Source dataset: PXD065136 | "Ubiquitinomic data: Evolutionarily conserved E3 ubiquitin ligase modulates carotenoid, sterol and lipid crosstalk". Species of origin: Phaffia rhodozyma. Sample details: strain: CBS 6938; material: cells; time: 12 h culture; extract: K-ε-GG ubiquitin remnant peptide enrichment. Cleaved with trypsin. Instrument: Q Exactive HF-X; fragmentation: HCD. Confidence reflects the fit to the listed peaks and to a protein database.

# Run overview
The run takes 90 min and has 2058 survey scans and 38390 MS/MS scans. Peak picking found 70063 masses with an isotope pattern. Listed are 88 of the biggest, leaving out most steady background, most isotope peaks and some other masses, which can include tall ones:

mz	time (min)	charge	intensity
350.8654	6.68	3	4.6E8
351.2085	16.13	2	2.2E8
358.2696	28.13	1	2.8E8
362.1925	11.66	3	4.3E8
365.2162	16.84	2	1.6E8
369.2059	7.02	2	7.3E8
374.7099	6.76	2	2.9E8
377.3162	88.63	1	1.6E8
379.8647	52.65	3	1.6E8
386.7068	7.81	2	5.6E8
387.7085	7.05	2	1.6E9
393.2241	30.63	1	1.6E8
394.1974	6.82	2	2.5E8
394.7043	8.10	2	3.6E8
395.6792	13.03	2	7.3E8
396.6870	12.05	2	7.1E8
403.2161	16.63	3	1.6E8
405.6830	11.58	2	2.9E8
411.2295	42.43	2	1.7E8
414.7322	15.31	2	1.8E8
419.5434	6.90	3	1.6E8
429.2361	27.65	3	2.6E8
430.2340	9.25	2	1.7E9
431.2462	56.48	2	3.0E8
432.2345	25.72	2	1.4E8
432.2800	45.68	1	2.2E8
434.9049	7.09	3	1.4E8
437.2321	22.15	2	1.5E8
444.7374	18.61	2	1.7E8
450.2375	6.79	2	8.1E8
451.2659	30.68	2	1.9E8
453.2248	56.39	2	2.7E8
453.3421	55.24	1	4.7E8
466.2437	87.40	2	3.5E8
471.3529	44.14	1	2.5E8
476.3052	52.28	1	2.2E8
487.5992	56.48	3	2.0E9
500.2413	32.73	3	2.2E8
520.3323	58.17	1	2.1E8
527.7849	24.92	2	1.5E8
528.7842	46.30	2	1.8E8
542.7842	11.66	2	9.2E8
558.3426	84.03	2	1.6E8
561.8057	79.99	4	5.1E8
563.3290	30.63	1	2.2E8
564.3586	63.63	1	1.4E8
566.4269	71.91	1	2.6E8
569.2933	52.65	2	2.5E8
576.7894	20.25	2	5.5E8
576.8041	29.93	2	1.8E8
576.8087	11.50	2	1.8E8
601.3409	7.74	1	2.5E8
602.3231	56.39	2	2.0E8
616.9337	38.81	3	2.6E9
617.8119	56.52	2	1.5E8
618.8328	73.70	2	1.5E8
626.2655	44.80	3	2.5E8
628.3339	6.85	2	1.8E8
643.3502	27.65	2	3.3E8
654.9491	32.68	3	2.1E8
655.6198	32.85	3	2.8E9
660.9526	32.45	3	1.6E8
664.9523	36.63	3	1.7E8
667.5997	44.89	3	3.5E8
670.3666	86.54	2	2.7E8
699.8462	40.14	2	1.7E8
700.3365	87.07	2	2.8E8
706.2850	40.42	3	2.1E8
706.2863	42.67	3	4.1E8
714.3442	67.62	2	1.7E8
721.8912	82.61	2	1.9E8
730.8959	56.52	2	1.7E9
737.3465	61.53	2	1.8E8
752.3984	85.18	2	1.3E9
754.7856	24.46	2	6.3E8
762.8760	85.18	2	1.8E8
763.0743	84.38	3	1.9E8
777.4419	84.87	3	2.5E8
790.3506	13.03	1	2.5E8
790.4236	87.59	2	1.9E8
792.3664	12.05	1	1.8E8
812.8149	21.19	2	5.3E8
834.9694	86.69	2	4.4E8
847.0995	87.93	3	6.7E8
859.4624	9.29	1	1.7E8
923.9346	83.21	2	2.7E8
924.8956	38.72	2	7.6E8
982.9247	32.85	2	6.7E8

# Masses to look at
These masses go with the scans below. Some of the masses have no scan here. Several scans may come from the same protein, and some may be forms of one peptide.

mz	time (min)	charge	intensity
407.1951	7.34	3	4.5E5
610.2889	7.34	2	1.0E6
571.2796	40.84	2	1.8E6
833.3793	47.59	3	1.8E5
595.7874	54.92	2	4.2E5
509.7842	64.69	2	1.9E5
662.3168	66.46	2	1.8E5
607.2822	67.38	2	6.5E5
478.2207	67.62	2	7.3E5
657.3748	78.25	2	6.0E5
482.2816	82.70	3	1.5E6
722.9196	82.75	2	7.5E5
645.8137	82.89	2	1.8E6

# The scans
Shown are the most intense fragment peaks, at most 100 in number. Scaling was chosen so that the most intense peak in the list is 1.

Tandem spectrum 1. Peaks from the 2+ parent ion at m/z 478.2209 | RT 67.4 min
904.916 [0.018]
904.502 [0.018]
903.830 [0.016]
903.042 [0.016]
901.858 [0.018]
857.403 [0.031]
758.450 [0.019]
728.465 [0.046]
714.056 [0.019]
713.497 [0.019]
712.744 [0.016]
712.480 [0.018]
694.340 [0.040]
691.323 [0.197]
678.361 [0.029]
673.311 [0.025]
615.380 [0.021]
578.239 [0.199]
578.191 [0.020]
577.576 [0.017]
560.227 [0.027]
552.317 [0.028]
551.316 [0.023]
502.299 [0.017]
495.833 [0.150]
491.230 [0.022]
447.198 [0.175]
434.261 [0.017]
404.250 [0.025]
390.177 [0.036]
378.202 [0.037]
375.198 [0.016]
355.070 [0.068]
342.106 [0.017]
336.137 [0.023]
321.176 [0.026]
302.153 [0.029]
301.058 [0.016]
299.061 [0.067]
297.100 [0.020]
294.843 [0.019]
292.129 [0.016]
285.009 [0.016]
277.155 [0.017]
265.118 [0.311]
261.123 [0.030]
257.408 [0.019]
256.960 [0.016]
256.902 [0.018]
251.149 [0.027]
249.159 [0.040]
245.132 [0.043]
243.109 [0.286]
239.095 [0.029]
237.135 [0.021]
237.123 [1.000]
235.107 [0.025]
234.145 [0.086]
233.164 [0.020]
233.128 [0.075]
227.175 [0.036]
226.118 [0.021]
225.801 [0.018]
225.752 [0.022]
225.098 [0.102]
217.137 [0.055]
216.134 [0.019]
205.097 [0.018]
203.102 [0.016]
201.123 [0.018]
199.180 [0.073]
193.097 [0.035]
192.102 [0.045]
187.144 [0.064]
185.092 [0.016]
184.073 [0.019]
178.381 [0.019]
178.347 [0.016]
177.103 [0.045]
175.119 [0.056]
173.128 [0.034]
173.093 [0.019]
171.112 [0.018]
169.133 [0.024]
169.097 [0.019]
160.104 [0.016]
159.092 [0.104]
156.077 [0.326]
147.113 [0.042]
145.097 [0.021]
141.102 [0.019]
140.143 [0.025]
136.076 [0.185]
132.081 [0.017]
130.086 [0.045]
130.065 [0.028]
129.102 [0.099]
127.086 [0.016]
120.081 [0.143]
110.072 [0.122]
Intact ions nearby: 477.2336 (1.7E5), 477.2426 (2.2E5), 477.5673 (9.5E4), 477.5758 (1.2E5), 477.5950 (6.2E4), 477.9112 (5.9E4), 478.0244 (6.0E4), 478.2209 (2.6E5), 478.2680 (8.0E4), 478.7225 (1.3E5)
Best candidate: TYLMGFSH
Estimated confidence: 0.99
Protein: Beta-lactamase-like (A0A0F7SMT3, Phaffia rhodozyma)
Peak annotations:
  237.12 a2
  156.08 y1
  265.12 b2
  243.11 y2
  578.24 y5
  691.32 y6
  136.08 imm. Y
  447.20 y4
  120.08 imm. F
  110.07 imm. H
  225.10 y2-H2O
  217.14 internal LM-CO
  177.10 internal GF-CO
  245.13 internal LM
  249.16 internal YL-CO
  378.20 b3
  390.18 y3
  302.15 internal LMG
  560.23 y5-H2O
  235.11 internal FS
  673.31 y6-H2O
  336.14 internal MGF
  491.23 b4-H2O
  205.10 internal GF
  277.16 internal YL
  292.13 internal GFS

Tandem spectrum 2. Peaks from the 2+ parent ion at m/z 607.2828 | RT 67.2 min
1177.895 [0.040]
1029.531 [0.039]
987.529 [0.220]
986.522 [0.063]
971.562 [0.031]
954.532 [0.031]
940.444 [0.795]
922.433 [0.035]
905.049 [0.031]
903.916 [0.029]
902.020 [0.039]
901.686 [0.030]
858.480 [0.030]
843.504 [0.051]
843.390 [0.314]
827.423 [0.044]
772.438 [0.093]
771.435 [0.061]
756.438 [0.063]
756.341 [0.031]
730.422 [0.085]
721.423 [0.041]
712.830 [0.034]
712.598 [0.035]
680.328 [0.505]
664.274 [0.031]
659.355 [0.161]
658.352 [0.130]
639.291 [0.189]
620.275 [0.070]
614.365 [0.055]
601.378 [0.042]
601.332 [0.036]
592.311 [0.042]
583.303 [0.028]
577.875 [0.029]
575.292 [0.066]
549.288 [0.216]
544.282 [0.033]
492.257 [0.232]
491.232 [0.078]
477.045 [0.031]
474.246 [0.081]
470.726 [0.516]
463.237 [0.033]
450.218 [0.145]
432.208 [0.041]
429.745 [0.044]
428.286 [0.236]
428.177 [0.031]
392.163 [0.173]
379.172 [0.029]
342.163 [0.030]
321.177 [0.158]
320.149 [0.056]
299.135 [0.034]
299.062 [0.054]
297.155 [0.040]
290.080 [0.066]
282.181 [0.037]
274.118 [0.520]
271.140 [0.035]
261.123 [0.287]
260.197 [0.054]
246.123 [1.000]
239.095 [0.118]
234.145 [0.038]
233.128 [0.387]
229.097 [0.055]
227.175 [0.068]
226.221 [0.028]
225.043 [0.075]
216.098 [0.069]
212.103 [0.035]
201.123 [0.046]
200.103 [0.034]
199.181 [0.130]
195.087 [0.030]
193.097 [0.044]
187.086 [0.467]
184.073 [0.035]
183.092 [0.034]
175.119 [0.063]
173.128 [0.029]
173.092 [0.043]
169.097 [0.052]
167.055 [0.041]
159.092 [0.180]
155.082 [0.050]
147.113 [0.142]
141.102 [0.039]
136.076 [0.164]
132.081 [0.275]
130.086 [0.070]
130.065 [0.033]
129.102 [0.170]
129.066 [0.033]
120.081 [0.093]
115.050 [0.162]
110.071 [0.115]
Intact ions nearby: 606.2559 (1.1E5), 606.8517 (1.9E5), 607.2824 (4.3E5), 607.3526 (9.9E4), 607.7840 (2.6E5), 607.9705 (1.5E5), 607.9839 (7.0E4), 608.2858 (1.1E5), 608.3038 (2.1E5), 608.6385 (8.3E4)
Best candidate: SWPYMVESSK
Estimated confidence: 0.99
Protein: Beta-lactamase-like (A0A0F7SMT3, Phaffia rhodozyma)
Peak annotations:
  246.12 a2
  940.44 y8
  274.12 b2
  470.73 y8(2+)
  680.33 y6
  233.13 internal PY-CO
  843.39 y7
  261.12 internal PY
  549.29 y5
  159.09 imm. W
  392.16 internal PYM
  129.10 y1-H2O
  136.08 imm. Y
  321.18 y3
  450.22 y4
  147.11 y1
  491.23 internal PYMV
  130.09 y1-NH3
  620.28 internal PYMVE
  432.21 y4-H2O
  234.15 y2
  922.43 y8-H2O
Apparently also in the isolation window: HGPSLM[Oxidation]PGGSEAAWPAIK/3 at m/z 607.97, with b2 195.09, y2 260.20, b4 379.17, y4 428.29, b5 492.26, y5 614.37, b6 639.29, y7 756.44, y10 1029.53

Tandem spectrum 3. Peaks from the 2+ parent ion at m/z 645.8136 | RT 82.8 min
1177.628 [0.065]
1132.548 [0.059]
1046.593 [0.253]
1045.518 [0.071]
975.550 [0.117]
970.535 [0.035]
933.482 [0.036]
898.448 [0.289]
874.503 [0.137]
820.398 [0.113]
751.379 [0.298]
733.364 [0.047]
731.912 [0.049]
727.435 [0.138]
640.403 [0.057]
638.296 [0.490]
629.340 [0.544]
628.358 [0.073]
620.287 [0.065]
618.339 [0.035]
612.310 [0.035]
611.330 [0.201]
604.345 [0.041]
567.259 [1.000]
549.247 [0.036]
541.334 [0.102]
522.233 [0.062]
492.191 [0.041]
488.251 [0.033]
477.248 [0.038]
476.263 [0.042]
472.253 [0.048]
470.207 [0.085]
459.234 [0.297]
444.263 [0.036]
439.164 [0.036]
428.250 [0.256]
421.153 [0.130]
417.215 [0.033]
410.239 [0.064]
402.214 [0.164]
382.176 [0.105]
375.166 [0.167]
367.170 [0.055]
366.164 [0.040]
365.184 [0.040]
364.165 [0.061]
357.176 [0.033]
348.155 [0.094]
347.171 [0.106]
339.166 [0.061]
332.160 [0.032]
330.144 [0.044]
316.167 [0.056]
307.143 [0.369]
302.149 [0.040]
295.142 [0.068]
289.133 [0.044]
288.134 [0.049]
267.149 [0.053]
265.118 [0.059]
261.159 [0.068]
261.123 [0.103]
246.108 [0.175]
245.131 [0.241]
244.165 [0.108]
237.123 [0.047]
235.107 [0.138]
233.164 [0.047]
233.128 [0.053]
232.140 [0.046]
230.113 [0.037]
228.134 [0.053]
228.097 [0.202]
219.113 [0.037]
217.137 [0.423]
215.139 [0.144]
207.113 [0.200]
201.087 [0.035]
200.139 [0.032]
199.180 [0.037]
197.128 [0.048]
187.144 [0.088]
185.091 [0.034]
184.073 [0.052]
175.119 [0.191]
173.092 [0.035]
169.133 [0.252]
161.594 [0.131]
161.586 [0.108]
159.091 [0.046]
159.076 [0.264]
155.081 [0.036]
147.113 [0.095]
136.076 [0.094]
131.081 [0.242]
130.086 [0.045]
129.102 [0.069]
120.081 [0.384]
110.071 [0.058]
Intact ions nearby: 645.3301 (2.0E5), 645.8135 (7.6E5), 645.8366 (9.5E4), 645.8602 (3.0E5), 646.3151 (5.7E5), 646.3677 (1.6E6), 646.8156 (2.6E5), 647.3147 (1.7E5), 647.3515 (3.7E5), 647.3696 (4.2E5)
Best candidate: SASFFLAPYC[Carbamidomethyl]K
Estimated confidence: 0.99
Protein: NADH-ubiquinone oxidoreductase (A0A0F7SS84, Phaffia rhodozyma)
Peak annotations:
  567.26 y4
  638.30 y5
  120.08 imm. F
  307.14 y2
  751.38 y6
  898.45 y7
  159.08 b2
  131.08 a2
  228.10 b3-H2O
  246.11 b3
  375.17 b4-H2O
  421.15 internal PYC[Carbamidomethyl]
  382.18 internal SFF
  147.11 y1
  136.08 imm. Y
  470.21 y3
  1045.52 y8
  129.10 y1-H2O
  522.23 b5-H2O
  364.17 internal SFF-H2O
  1132.55 y9
  130.09 y1-NH3
  289.13 y2-H2O
  492.19 internal APYC[Carbamidomethyl]
  549.25 y4-H2O
  332.16 internal APY
Apparently also in the isolation window: IMATFSVLPSPK/2 at m/z 645.86, with y2 244.17, b2 245.13, b3 316.17, b4 417.22, y4 428.25, y5 541.33, y6 640.40, y7 727.44, y8 874.50, y9 975.55, y10 1046.59, y11 1177.63

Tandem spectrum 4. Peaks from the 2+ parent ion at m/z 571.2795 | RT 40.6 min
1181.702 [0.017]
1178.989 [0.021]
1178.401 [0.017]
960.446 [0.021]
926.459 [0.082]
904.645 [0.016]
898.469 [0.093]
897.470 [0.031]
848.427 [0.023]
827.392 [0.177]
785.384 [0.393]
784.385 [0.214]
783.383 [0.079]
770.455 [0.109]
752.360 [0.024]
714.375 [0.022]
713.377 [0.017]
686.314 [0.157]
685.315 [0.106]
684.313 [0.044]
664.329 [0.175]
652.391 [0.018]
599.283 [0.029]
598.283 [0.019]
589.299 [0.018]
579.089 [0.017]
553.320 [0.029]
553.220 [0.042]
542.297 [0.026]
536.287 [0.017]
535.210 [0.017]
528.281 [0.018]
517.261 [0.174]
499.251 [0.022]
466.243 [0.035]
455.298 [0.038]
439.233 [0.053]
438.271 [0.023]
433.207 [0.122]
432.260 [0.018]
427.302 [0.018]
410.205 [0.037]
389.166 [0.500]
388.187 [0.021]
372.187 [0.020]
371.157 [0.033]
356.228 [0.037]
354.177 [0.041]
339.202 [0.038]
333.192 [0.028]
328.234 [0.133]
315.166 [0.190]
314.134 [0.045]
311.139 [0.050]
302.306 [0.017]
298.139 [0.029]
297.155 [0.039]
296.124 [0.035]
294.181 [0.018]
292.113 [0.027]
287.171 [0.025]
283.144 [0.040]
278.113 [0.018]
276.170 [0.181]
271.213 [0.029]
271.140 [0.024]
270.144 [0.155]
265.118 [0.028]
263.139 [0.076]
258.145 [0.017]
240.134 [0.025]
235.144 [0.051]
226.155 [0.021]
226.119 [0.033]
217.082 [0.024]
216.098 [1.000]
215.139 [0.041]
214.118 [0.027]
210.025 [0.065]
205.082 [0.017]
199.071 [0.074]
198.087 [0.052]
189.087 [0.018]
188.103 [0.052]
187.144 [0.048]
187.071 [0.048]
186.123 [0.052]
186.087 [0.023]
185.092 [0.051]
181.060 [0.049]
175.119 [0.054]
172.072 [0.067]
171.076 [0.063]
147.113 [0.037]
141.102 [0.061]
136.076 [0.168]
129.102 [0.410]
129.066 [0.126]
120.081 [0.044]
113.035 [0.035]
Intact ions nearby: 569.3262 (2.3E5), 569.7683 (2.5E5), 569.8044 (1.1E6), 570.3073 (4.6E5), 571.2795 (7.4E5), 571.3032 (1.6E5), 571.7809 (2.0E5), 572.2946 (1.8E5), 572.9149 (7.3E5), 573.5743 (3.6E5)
Best candidate: TNVYFKPSEG
Estimated confidence: 0.99
Protein: NADH-ubiquinone oxidoreductase (A0A0F7SS84, Phaffia rhodozyma)
Peak annotations:
  216.10 b2
  389.17 y4
  315.17 b3
  827.39 y7
  664.33 y6
  517.26 y5
  136.08 imm. Y
  926.46 y8
  199.07 b2-NH3
  439.23 internal YFK
  188.10 a2
  198.09 b2-H2O
  187.07 y2-H2O
  314.13 internal PSE
  120.08 imm. F
  297.16 b3-H2O
  410.21 internal VYF
  296.12 internal PSE-H2O
  371.16 y4-H2O
  298.14 b3-NH3
  292.11 y3
  287.17 a3
  499.25 y5-H2O
  536.29 internal YFKP
  205.08 y2

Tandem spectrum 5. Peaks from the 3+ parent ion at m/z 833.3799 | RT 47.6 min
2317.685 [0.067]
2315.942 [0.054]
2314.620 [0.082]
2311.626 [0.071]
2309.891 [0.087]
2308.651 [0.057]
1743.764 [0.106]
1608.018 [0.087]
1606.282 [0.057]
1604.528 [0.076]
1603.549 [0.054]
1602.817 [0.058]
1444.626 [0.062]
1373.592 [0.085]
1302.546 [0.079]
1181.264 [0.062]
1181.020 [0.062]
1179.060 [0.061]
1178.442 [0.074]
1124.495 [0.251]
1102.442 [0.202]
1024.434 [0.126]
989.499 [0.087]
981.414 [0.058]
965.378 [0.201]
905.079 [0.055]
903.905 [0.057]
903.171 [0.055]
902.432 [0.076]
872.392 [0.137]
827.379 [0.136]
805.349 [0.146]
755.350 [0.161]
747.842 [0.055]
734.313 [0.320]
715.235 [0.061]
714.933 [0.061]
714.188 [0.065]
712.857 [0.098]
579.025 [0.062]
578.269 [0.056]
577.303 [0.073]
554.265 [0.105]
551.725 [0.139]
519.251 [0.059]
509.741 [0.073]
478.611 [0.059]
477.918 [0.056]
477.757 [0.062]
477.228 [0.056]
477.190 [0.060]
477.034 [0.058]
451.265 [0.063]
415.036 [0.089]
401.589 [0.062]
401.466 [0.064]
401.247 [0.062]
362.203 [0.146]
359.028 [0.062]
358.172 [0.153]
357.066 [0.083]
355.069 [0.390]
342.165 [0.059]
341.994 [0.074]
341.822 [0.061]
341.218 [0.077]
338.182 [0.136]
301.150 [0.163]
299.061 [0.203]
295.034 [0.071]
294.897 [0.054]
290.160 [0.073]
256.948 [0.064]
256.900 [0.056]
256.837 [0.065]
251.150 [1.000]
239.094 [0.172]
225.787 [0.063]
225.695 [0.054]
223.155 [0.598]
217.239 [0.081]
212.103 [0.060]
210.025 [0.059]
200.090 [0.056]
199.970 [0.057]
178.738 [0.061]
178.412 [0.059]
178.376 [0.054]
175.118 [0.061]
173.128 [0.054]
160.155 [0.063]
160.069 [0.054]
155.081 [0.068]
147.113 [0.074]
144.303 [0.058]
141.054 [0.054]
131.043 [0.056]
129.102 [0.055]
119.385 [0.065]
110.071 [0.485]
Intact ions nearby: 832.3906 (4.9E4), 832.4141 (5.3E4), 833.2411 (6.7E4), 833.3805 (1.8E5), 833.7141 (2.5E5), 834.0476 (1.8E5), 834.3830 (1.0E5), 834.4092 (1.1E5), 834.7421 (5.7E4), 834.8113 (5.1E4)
Best candidate: HLSLSGC[Carbamidomethyl]PTTAASIHC[Carbamidomethyl]APC[Carbamidomethyl]DNTK
Estimated confidence: 0.99
Protein: Mitochondrial inner membrane protease ATP23 (A0A0F7SVK9, Phaffia rhodozyma)
Peak annotations:
  251.15 b2
  223.16 a2
  110.07 imm. H
  734.31 y6
  1124.50 y21(2+)
  1102.44 y9
  965.38 y8
  755.35 b7
  805.35 y7
  362.20 y3
  551.73 y9(2+)
  872.39 y16(2+)
  338.18 b3
  827.38 parent-H2O(3+)
  1024.43 y19(2+)
  1743.76 y16
  554.27 b11-H2O(2+)
  1373.59 y12
  1302.55 y11
  147.11 y1
  577.30 b6-H2O
  451.27 b4
  1444.63 y13
  477.23 y4
  129.10 y1-H2O

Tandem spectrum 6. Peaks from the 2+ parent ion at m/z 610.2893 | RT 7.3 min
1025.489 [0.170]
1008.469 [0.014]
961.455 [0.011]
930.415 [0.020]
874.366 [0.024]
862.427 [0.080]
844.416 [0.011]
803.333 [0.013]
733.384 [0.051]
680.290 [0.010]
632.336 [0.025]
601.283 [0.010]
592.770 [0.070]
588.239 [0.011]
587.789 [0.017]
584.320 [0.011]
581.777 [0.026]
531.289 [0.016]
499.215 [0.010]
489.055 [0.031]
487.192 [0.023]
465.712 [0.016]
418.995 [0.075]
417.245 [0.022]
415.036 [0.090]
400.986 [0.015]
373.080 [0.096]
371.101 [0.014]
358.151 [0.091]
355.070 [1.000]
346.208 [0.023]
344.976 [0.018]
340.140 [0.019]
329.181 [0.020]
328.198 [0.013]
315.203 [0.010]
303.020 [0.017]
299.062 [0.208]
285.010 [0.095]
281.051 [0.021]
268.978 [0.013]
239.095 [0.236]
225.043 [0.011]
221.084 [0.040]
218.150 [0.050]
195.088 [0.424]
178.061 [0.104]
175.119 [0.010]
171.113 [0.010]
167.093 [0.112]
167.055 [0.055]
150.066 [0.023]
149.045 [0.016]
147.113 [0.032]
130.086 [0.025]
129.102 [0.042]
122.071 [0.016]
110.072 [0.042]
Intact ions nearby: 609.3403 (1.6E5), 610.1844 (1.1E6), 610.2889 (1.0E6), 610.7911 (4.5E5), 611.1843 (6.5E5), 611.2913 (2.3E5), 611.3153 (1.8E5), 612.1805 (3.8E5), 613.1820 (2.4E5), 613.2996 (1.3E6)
Best candidate: GHYETTNAQAK
Estimated confidence: 0.99
Protein: Mitochondrial inner membrane protease ATP23 (A0A0F7SVK9, Phaffia rhodozyma)
Peak annotations:
  195.09 b2
  1025.49 y9
  167.09 a2
  358.15 b3
  862.43 y8
  733.38 y7
  218.15 y2
  129.10 y1-H2O
  110.07 imm. H
  147.11 y1
  581.78 y10(2+)
  632.34 y6
  130.09 y1-NH3
  874.37 b8
  487.19 b4
  346.21 y3
  417.25 y4
  329.18 y3-NH3
  340.14 b3-H2O
  531.29 y5
  1008.47 y9-NH3
  803.33 b7
  328.20 y3-H2O
  588.24 b5
  844.42 y8-H2O
  601.28 parent-H2O(2+)

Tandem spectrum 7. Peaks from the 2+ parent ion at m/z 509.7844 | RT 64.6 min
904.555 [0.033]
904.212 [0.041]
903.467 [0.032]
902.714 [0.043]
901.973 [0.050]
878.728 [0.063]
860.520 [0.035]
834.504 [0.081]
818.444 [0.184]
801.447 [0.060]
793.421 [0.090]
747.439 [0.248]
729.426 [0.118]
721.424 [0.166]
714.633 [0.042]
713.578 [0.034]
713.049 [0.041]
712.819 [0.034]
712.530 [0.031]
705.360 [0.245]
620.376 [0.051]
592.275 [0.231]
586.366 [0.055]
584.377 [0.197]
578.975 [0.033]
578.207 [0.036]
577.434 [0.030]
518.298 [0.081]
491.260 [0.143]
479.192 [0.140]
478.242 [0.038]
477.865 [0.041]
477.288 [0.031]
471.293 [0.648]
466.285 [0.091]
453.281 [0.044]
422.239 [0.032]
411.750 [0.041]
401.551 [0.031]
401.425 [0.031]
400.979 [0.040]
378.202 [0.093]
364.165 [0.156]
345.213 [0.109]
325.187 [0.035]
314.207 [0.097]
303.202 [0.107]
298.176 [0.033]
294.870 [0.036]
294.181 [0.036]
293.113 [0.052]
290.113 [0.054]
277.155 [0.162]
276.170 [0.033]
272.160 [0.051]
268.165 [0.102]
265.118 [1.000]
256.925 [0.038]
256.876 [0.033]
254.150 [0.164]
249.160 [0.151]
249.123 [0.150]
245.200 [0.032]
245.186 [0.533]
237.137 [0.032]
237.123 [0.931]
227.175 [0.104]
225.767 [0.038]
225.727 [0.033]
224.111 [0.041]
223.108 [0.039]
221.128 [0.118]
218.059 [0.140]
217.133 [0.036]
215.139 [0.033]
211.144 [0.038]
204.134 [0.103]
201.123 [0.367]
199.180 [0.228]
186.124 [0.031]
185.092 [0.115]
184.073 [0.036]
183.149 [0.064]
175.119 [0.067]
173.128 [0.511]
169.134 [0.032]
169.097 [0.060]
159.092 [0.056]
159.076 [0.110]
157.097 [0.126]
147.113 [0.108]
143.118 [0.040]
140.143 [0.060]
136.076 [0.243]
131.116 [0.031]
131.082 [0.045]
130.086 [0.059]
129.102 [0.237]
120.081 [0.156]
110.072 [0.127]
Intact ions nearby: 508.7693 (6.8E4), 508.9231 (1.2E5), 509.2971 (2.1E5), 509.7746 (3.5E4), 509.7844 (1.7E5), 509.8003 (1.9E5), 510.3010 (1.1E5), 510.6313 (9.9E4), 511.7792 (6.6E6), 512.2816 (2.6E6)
Best candidate: SLILIDC[Carbamidomethyl]GK
Estimated confidence: 0.99
Protein: Beta-lactamase-like (A0A0F7SMT3, Phaffia rhodozyma)
Peak annotations:
  173.13 a2
  201.12 b2
  705.36 y6
  129.10 y1-H2O
  592.28 y5
  818.44 y7
  364.17 y3
  479.19 y4
  147.11 y1
  204.13 y2
  314.21 b3
  130.09 y1-NH3
  186.12 y2-H2O
Apparently also in the isolation window: ASIYIPAVGK/2 at m/z 509.80, with b2 159.08, b3 272.16, y3 303.20, y5 471.29, y6 584.38, y7 747.44, y8 860.52

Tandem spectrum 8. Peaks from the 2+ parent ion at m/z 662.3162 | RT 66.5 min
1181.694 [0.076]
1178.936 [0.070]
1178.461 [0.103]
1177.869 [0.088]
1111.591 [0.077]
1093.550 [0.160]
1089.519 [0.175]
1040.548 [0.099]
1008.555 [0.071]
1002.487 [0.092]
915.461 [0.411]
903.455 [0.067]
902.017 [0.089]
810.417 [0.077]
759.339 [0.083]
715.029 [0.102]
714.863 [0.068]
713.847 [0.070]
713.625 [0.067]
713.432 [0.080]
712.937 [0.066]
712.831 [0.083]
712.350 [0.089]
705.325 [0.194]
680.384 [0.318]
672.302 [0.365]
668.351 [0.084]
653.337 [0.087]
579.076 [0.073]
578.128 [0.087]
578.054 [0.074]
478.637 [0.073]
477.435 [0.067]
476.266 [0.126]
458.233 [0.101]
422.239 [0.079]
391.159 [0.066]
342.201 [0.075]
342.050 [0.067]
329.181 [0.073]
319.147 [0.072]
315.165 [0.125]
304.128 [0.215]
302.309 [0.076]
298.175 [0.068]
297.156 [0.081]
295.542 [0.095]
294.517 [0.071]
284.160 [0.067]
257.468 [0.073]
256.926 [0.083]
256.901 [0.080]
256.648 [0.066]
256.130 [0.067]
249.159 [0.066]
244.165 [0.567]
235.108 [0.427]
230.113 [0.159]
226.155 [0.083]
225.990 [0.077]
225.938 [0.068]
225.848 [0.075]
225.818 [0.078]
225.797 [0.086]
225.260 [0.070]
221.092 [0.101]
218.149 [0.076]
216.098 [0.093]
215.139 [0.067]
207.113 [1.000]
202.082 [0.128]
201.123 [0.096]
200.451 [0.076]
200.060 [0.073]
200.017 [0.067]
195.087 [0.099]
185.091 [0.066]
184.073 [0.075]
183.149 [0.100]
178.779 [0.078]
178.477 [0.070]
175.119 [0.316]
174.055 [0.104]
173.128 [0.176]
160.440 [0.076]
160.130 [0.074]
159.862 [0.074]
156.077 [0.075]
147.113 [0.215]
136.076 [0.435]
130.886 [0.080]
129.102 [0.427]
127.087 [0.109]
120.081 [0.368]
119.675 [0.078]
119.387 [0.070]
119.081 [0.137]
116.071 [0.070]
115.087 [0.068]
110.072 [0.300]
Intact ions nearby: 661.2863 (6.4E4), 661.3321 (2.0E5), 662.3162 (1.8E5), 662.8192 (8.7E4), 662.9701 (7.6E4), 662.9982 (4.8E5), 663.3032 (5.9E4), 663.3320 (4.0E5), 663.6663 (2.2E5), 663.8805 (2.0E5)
Best candidate: SFSSPLSC[Carbamidomethyl]VDPK
Estimated confidence: 0.99
Protein: Mitochondrial DNA polymerase catalytic subunit (A0A0F7SNB7, Phaffia rhodozyma)
Peak annotations:
  207.11 a2
  244.17 y2
  129.10 y1-H2O
  235.11 b2
  915.46 y8
  120.08 imm. F
  672.30 internal PLSC[Carbamidomethyl]VD
  147.11 y1
  304.13 b3-H2O
  705.33 y6
  1089.52 y10
  458.23 y8(2+)
  1002.49 y9
  226.16 y2-H2O
  298.18 internal SPL
  391.16 b4-H2O

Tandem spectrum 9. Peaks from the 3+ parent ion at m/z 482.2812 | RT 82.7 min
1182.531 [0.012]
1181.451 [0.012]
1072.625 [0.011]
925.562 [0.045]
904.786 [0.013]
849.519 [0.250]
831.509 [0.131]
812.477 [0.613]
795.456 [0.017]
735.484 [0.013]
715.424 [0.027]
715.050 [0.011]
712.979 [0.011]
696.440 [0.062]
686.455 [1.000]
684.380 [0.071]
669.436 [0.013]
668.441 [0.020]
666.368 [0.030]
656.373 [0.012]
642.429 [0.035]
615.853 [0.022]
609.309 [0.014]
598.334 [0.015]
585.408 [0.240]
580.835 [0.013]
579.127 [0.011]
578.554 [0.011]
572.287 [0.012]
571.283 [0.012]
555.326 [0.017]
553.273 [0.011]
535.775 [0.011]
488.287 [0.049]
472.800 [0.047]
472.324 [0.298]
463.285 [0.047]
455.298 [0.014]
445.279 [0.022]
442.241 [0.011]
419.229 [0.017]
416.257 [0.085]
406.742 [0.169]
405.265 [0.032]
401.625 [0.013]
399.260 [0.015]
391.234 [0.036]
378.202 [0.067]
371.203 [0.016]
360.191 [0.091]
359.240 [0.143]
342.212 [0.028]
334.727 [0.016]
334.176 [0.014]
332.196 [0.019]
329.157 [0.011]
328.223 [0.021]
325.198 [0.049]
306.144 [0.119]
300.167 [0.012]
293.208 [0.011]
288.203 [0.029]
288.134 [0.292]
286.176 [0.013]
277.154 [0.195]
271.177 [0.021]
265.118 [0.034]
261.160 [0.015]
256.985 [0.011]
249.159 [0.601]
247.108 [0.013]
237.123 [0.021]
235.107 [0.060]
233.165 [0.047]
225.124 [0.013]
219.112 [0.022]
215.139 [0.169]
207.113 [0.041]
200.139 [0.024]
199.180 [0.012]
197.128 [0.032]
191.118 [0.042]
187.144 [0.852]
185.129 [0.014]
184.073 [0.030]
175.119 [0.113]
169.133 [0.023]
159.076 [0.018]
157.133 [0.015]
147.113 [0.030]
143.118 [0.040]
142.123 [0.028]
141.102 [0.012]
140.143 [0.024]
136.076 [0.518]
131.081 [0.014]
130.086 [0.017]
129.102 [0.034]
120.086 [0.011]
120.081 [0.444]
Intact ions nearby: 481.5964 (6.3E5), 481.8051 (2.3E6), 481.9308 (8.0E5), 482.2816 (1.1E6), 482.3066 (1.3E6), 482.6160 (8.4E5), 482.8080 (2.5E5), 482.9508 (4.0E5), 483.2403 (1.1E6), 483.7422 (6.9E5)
Best candidate: TIASFLPARPPFK
Estimated confidence: 0.99
Protein: Mitochondrial DNA polymerase catalytic subunit (A0A0F7SNB7, Phaffia rhodozyma)
Peak annotations:
  187.14 a2
  812.48 y7
  120.08 imm. F
  288.13 internal ASF-H2O
  277.15 y2-NH3
  215.14 b2
  406.74 y7(2+)
  306.14 internal ASF
  488.29 y4
  325.20 internal PAR
  463.29 y8(2+)
  925.56 y8
  391.23 y3
  129.10 y1-H2O
  197.13 b2-H2O
  147.11 y1
  666.37 internal PARPPF
  715.42 y6
  615.85 y11(2+)
  130.09 y1-NH3
  419.23 internal IASF
  795.46 y7-NH3
  286.18 b3
  1072.63 y9
Apparently also in the isolation window: IYTLIALR/2 at m/z 481.81, with y1 175.12, y2 288.20, y3 359.24, b3 378.20, y4 472.32, y5 585.41, y6 686.46, y7 849.52

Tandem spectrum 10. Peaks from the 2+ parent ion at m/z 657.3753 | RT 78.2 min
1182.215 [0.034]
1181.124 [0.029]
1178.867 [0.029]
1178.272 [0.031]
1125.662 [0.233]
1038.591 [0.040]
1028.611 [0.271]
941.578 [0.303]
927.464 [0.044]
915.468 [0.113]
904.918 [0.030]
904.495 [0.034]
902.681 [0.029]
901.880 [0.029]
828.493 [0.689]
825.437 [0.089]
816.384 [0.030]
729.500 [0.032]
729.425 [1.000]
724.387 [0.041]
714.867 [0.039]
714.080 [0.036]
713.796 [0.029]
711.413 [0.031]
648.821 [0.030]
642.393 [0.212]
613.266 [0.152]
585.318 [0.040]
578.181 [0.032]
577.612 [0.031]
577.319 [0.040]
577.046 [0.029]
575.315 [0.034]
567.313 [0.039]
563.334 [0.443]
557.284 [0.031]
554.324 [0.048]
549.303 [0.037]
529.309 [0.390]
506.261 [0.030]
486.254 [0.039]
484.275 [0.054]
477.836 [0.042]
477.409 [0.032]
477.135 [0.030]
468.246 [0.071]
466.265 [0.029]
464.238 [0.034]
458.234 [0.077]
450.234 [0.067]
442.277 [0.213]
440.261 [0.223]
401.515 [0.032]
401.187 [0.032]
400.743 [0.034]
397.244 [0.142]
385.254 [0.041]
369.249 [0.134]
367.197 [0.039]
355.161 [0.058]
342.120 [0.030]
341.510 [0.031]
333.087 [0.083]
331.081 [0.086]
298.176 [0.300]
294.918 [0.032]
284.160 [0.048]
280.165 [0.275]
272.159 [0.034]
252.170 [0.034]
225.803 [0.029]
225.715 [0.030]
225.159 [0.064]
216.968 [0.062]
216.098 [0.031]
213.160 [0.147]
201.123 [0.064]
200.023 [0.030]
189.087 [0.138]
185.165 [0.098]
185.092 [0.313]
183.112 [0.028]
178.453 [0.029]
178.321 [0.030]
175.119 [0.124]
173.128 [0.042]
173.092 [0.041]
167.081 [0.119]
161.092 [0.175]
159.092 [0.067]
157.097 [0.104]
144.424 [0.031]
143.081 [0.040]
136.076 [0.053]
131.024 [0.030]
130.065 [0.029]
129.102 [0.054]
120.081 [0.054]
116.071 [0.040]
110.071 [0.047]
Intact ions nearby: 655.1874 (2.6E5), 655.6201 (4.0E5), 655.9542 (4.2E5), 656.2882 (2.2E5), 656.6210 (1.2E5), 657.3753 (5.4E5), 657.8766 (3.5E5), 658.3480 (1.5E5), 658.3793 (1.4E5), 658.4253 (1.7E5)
Best candidate: TSPSLVSLSGPLR
Estimated confidence: 0.99
Protein: Mitochondrial DNA polymerase catalytic subunit (A0A0F7SNB7, Phaffia rhodozyma)
Peak annotations:
  729.43 y7
  828.49 y8
  563.33 y11(2+)
  529.31 y5
  185.09 internal SP
  941.58 y9
  298.18 internal PSL
  280.17 internal PSL-H2O
  1028.61 y10
  1125.66 y11
  442.28 y4
  642.39 y6
  161.09 a2
  213.16 internal LV
  397.24 internal PSLV
  189.09 b2
  175.12 y1
  167.08 internal SP-H2O
  157.10 internal SP-CO
  185.17 internal LV-CO
  468.25 b5-H2O
  201.12 internal SL
  355.16 b4-H2O
  484.28 internal PSLVS
  554.32 y11-H2O(2+)
  173.13 internal SL-CO
  385.25 y3
  585.32 b6
  567.31 b6-H2O
  486.25 b5
  711.41 y7-H2O
  183.11 internal SL-H2O

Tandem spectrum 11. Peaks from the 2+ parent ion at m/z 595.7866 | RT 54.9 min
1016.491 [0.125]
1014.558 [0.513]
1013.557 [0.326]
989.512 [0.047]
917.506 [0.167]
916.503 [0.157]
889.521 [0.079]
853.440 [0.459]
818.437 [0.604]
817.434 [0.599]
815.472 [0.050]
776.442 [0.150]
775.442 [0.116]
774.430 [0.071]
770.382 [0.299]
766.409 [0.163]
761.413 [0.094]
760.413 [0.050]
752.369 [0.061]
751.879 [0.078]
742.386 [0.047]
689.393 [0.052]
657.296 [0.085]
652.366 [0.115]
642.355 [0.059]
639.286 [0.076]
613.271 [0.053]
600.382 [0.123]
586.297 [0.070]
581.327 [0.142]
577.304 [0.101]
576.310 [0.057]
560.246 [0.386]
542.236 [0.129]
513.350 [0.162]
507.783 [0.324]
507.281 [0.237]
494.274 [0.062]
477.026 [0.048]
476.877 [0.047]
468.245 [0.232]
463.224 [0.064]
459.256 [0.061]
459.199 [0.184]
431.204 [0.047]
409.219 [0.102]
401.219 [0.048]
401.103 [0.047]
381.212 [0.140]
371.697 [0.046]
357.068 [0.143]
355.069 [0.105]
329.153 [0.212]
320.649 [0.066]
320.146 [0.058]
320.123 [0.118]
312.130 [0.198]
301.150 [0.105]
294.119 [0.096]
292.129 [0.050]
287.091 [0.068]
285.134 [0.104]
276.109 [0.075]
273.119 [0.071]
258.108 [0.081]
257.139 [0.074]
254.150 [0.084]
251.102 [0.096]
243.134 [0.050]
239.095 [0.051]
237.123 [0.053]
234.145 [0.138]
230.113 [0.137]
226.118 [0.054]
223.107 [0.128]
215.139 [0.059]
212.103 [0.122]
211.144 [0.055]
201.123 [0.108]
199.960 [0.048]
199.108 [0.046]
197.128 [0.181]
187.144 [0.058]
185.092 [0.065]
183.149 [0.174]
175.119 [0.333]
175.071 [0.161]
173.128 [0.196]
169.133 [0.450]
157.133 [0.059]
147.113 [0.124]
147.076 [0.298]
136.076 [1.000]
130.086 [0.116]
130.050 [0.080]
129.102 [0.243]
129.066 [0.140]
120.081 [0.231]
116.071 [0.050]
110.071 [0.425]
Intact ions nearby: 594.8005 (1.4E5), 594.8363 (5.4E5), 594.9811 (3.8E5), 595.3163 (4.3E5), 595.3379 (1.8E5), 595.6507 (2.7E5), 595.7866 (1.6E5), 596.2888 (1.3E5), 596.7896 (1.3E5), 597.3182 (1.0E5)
Best candidate: SSYSNALSFSK
Estimated confidence: 0.99
Protein: Cholesterol transport protein (Niemann-Pick C disease protein) (A0A0F7SPS9, Phaffia rhodozyma)
Peak annotations:
  136.08 imm. Y
  853.44 y8
  147.08 a2
  129.10 y1-H2O
  468.25 y4
  120.08 imm. F
  766.41 y7
  175.07 b2
  581.33 y5
  381.21 y3
  234.15 y2
  147.11 y1
  320.12 b3-H2O
  130.09 y1-NH3
  652.37 y6
  273.12 internal SNA
Apparently also in the isolation window: SSHFTPIPVGC[Carbamidomethyl]SPLKR/3 at m/z 594.98, with y1 175.12, b3 312.13, b4 459.20, y4 513.35, b5 560.25, y5 600.38, b6 657.30, y6 760.41, b7 770.38, y7 817.43, y8 916.50, y9 1013.56

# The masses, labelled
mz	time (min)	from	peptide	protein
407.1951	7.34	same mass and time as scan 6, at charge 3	GHYETTNAQAK	Mitochondrial inner membrane protease ATP23 (A0A0F7SVK9)
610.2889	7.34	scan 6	GHYETTNAQAK	Mitochondrial inner membrane protease ATP23 (A0A0F7SVK9)
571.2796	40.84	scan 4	TNVYFKPSEG	NADH-ubiquinone oxidoreductase (A0A0F7SS84)
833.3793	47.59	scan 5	HLSLSGC[Carbamidomethyl]PTTAASIHC[Carbamidomethyl]APC[Carbamidomethyl]DNTK	Mitochondrial inner membrane protease ATP23 (A0A0F7SVK9)
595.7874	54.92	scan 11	SSYSNALSFSK	Cholesterol transport protein (Niemann-Pick C disease protein) (A0A0F7SPS9)
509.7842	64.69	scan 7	SLILIDC[Carbamidomethyl]GK	Beta-lactamase-like (A0A0F7SMT3)
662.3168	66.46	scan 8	SFSSPLSC[Carbamidomethyl]VDPK	Mitochondrial DNA polymerase catalytic subunit (A0A0F7SNB7)
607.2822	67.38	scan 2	SWPYMVESSK	Beta-lactamase-like (A0A0F7SMT3)
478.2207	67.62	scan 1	TYLMGFSH	Beta-lactamase-like (A0A0F7SMT3)
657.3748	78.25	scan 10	TSPSLVSLSGPLR	Mitochondrial DNA polymerase catalytic subunit (A0A0F7SNB7)
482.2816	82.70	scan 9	TIASFLPARPPFK	Mitochondrial DNA polymerase catalytic subunit (A0A0F7SNB7)
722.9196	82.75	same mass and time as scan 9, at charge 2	TIASFLPARPPFK	Mitochondrial DNA polymerase catalytic subunit (A0A0F7SNB7)
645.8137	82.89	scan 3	SASFFLAPYC[Carbamidomethyl]K	NADH-ubiquinone oxidoreductase (A0A0F7SS84)

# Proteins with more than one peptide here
- Scans 1, 2 and 7: 3 peptides of Beta-lactamase-like (A0A0F7SMT3, Phaffia rhodozyma). These scans cover residues 136-144, 209-218 and 406-413 of its 486 residues.
- Scans 3 and 4: 2 peptides of NADH-ubiquinone oxidoreductase (A0A0F7SS84, Phaffia rhodozyma). These scans cover residues 44-54 and 150-159 of its 159 residues.
- Scans 5 and 6: 2 peptides of Mitochondrial inner membrane protease ATP23 (A0A0F7SVK9, Phaffia rhodozyma). These scans cover residues 77-99 and 172-182 of its 227 residues.
- Scans 8, 9 and 10: 3 peptides of Mitochondrial DNA polymerase catalytic subunit (A0A0F7SNB7, Phaffia rhodozyma). These scans cover residues 46-58, 387-399 and 604-615 of its 1457 residues.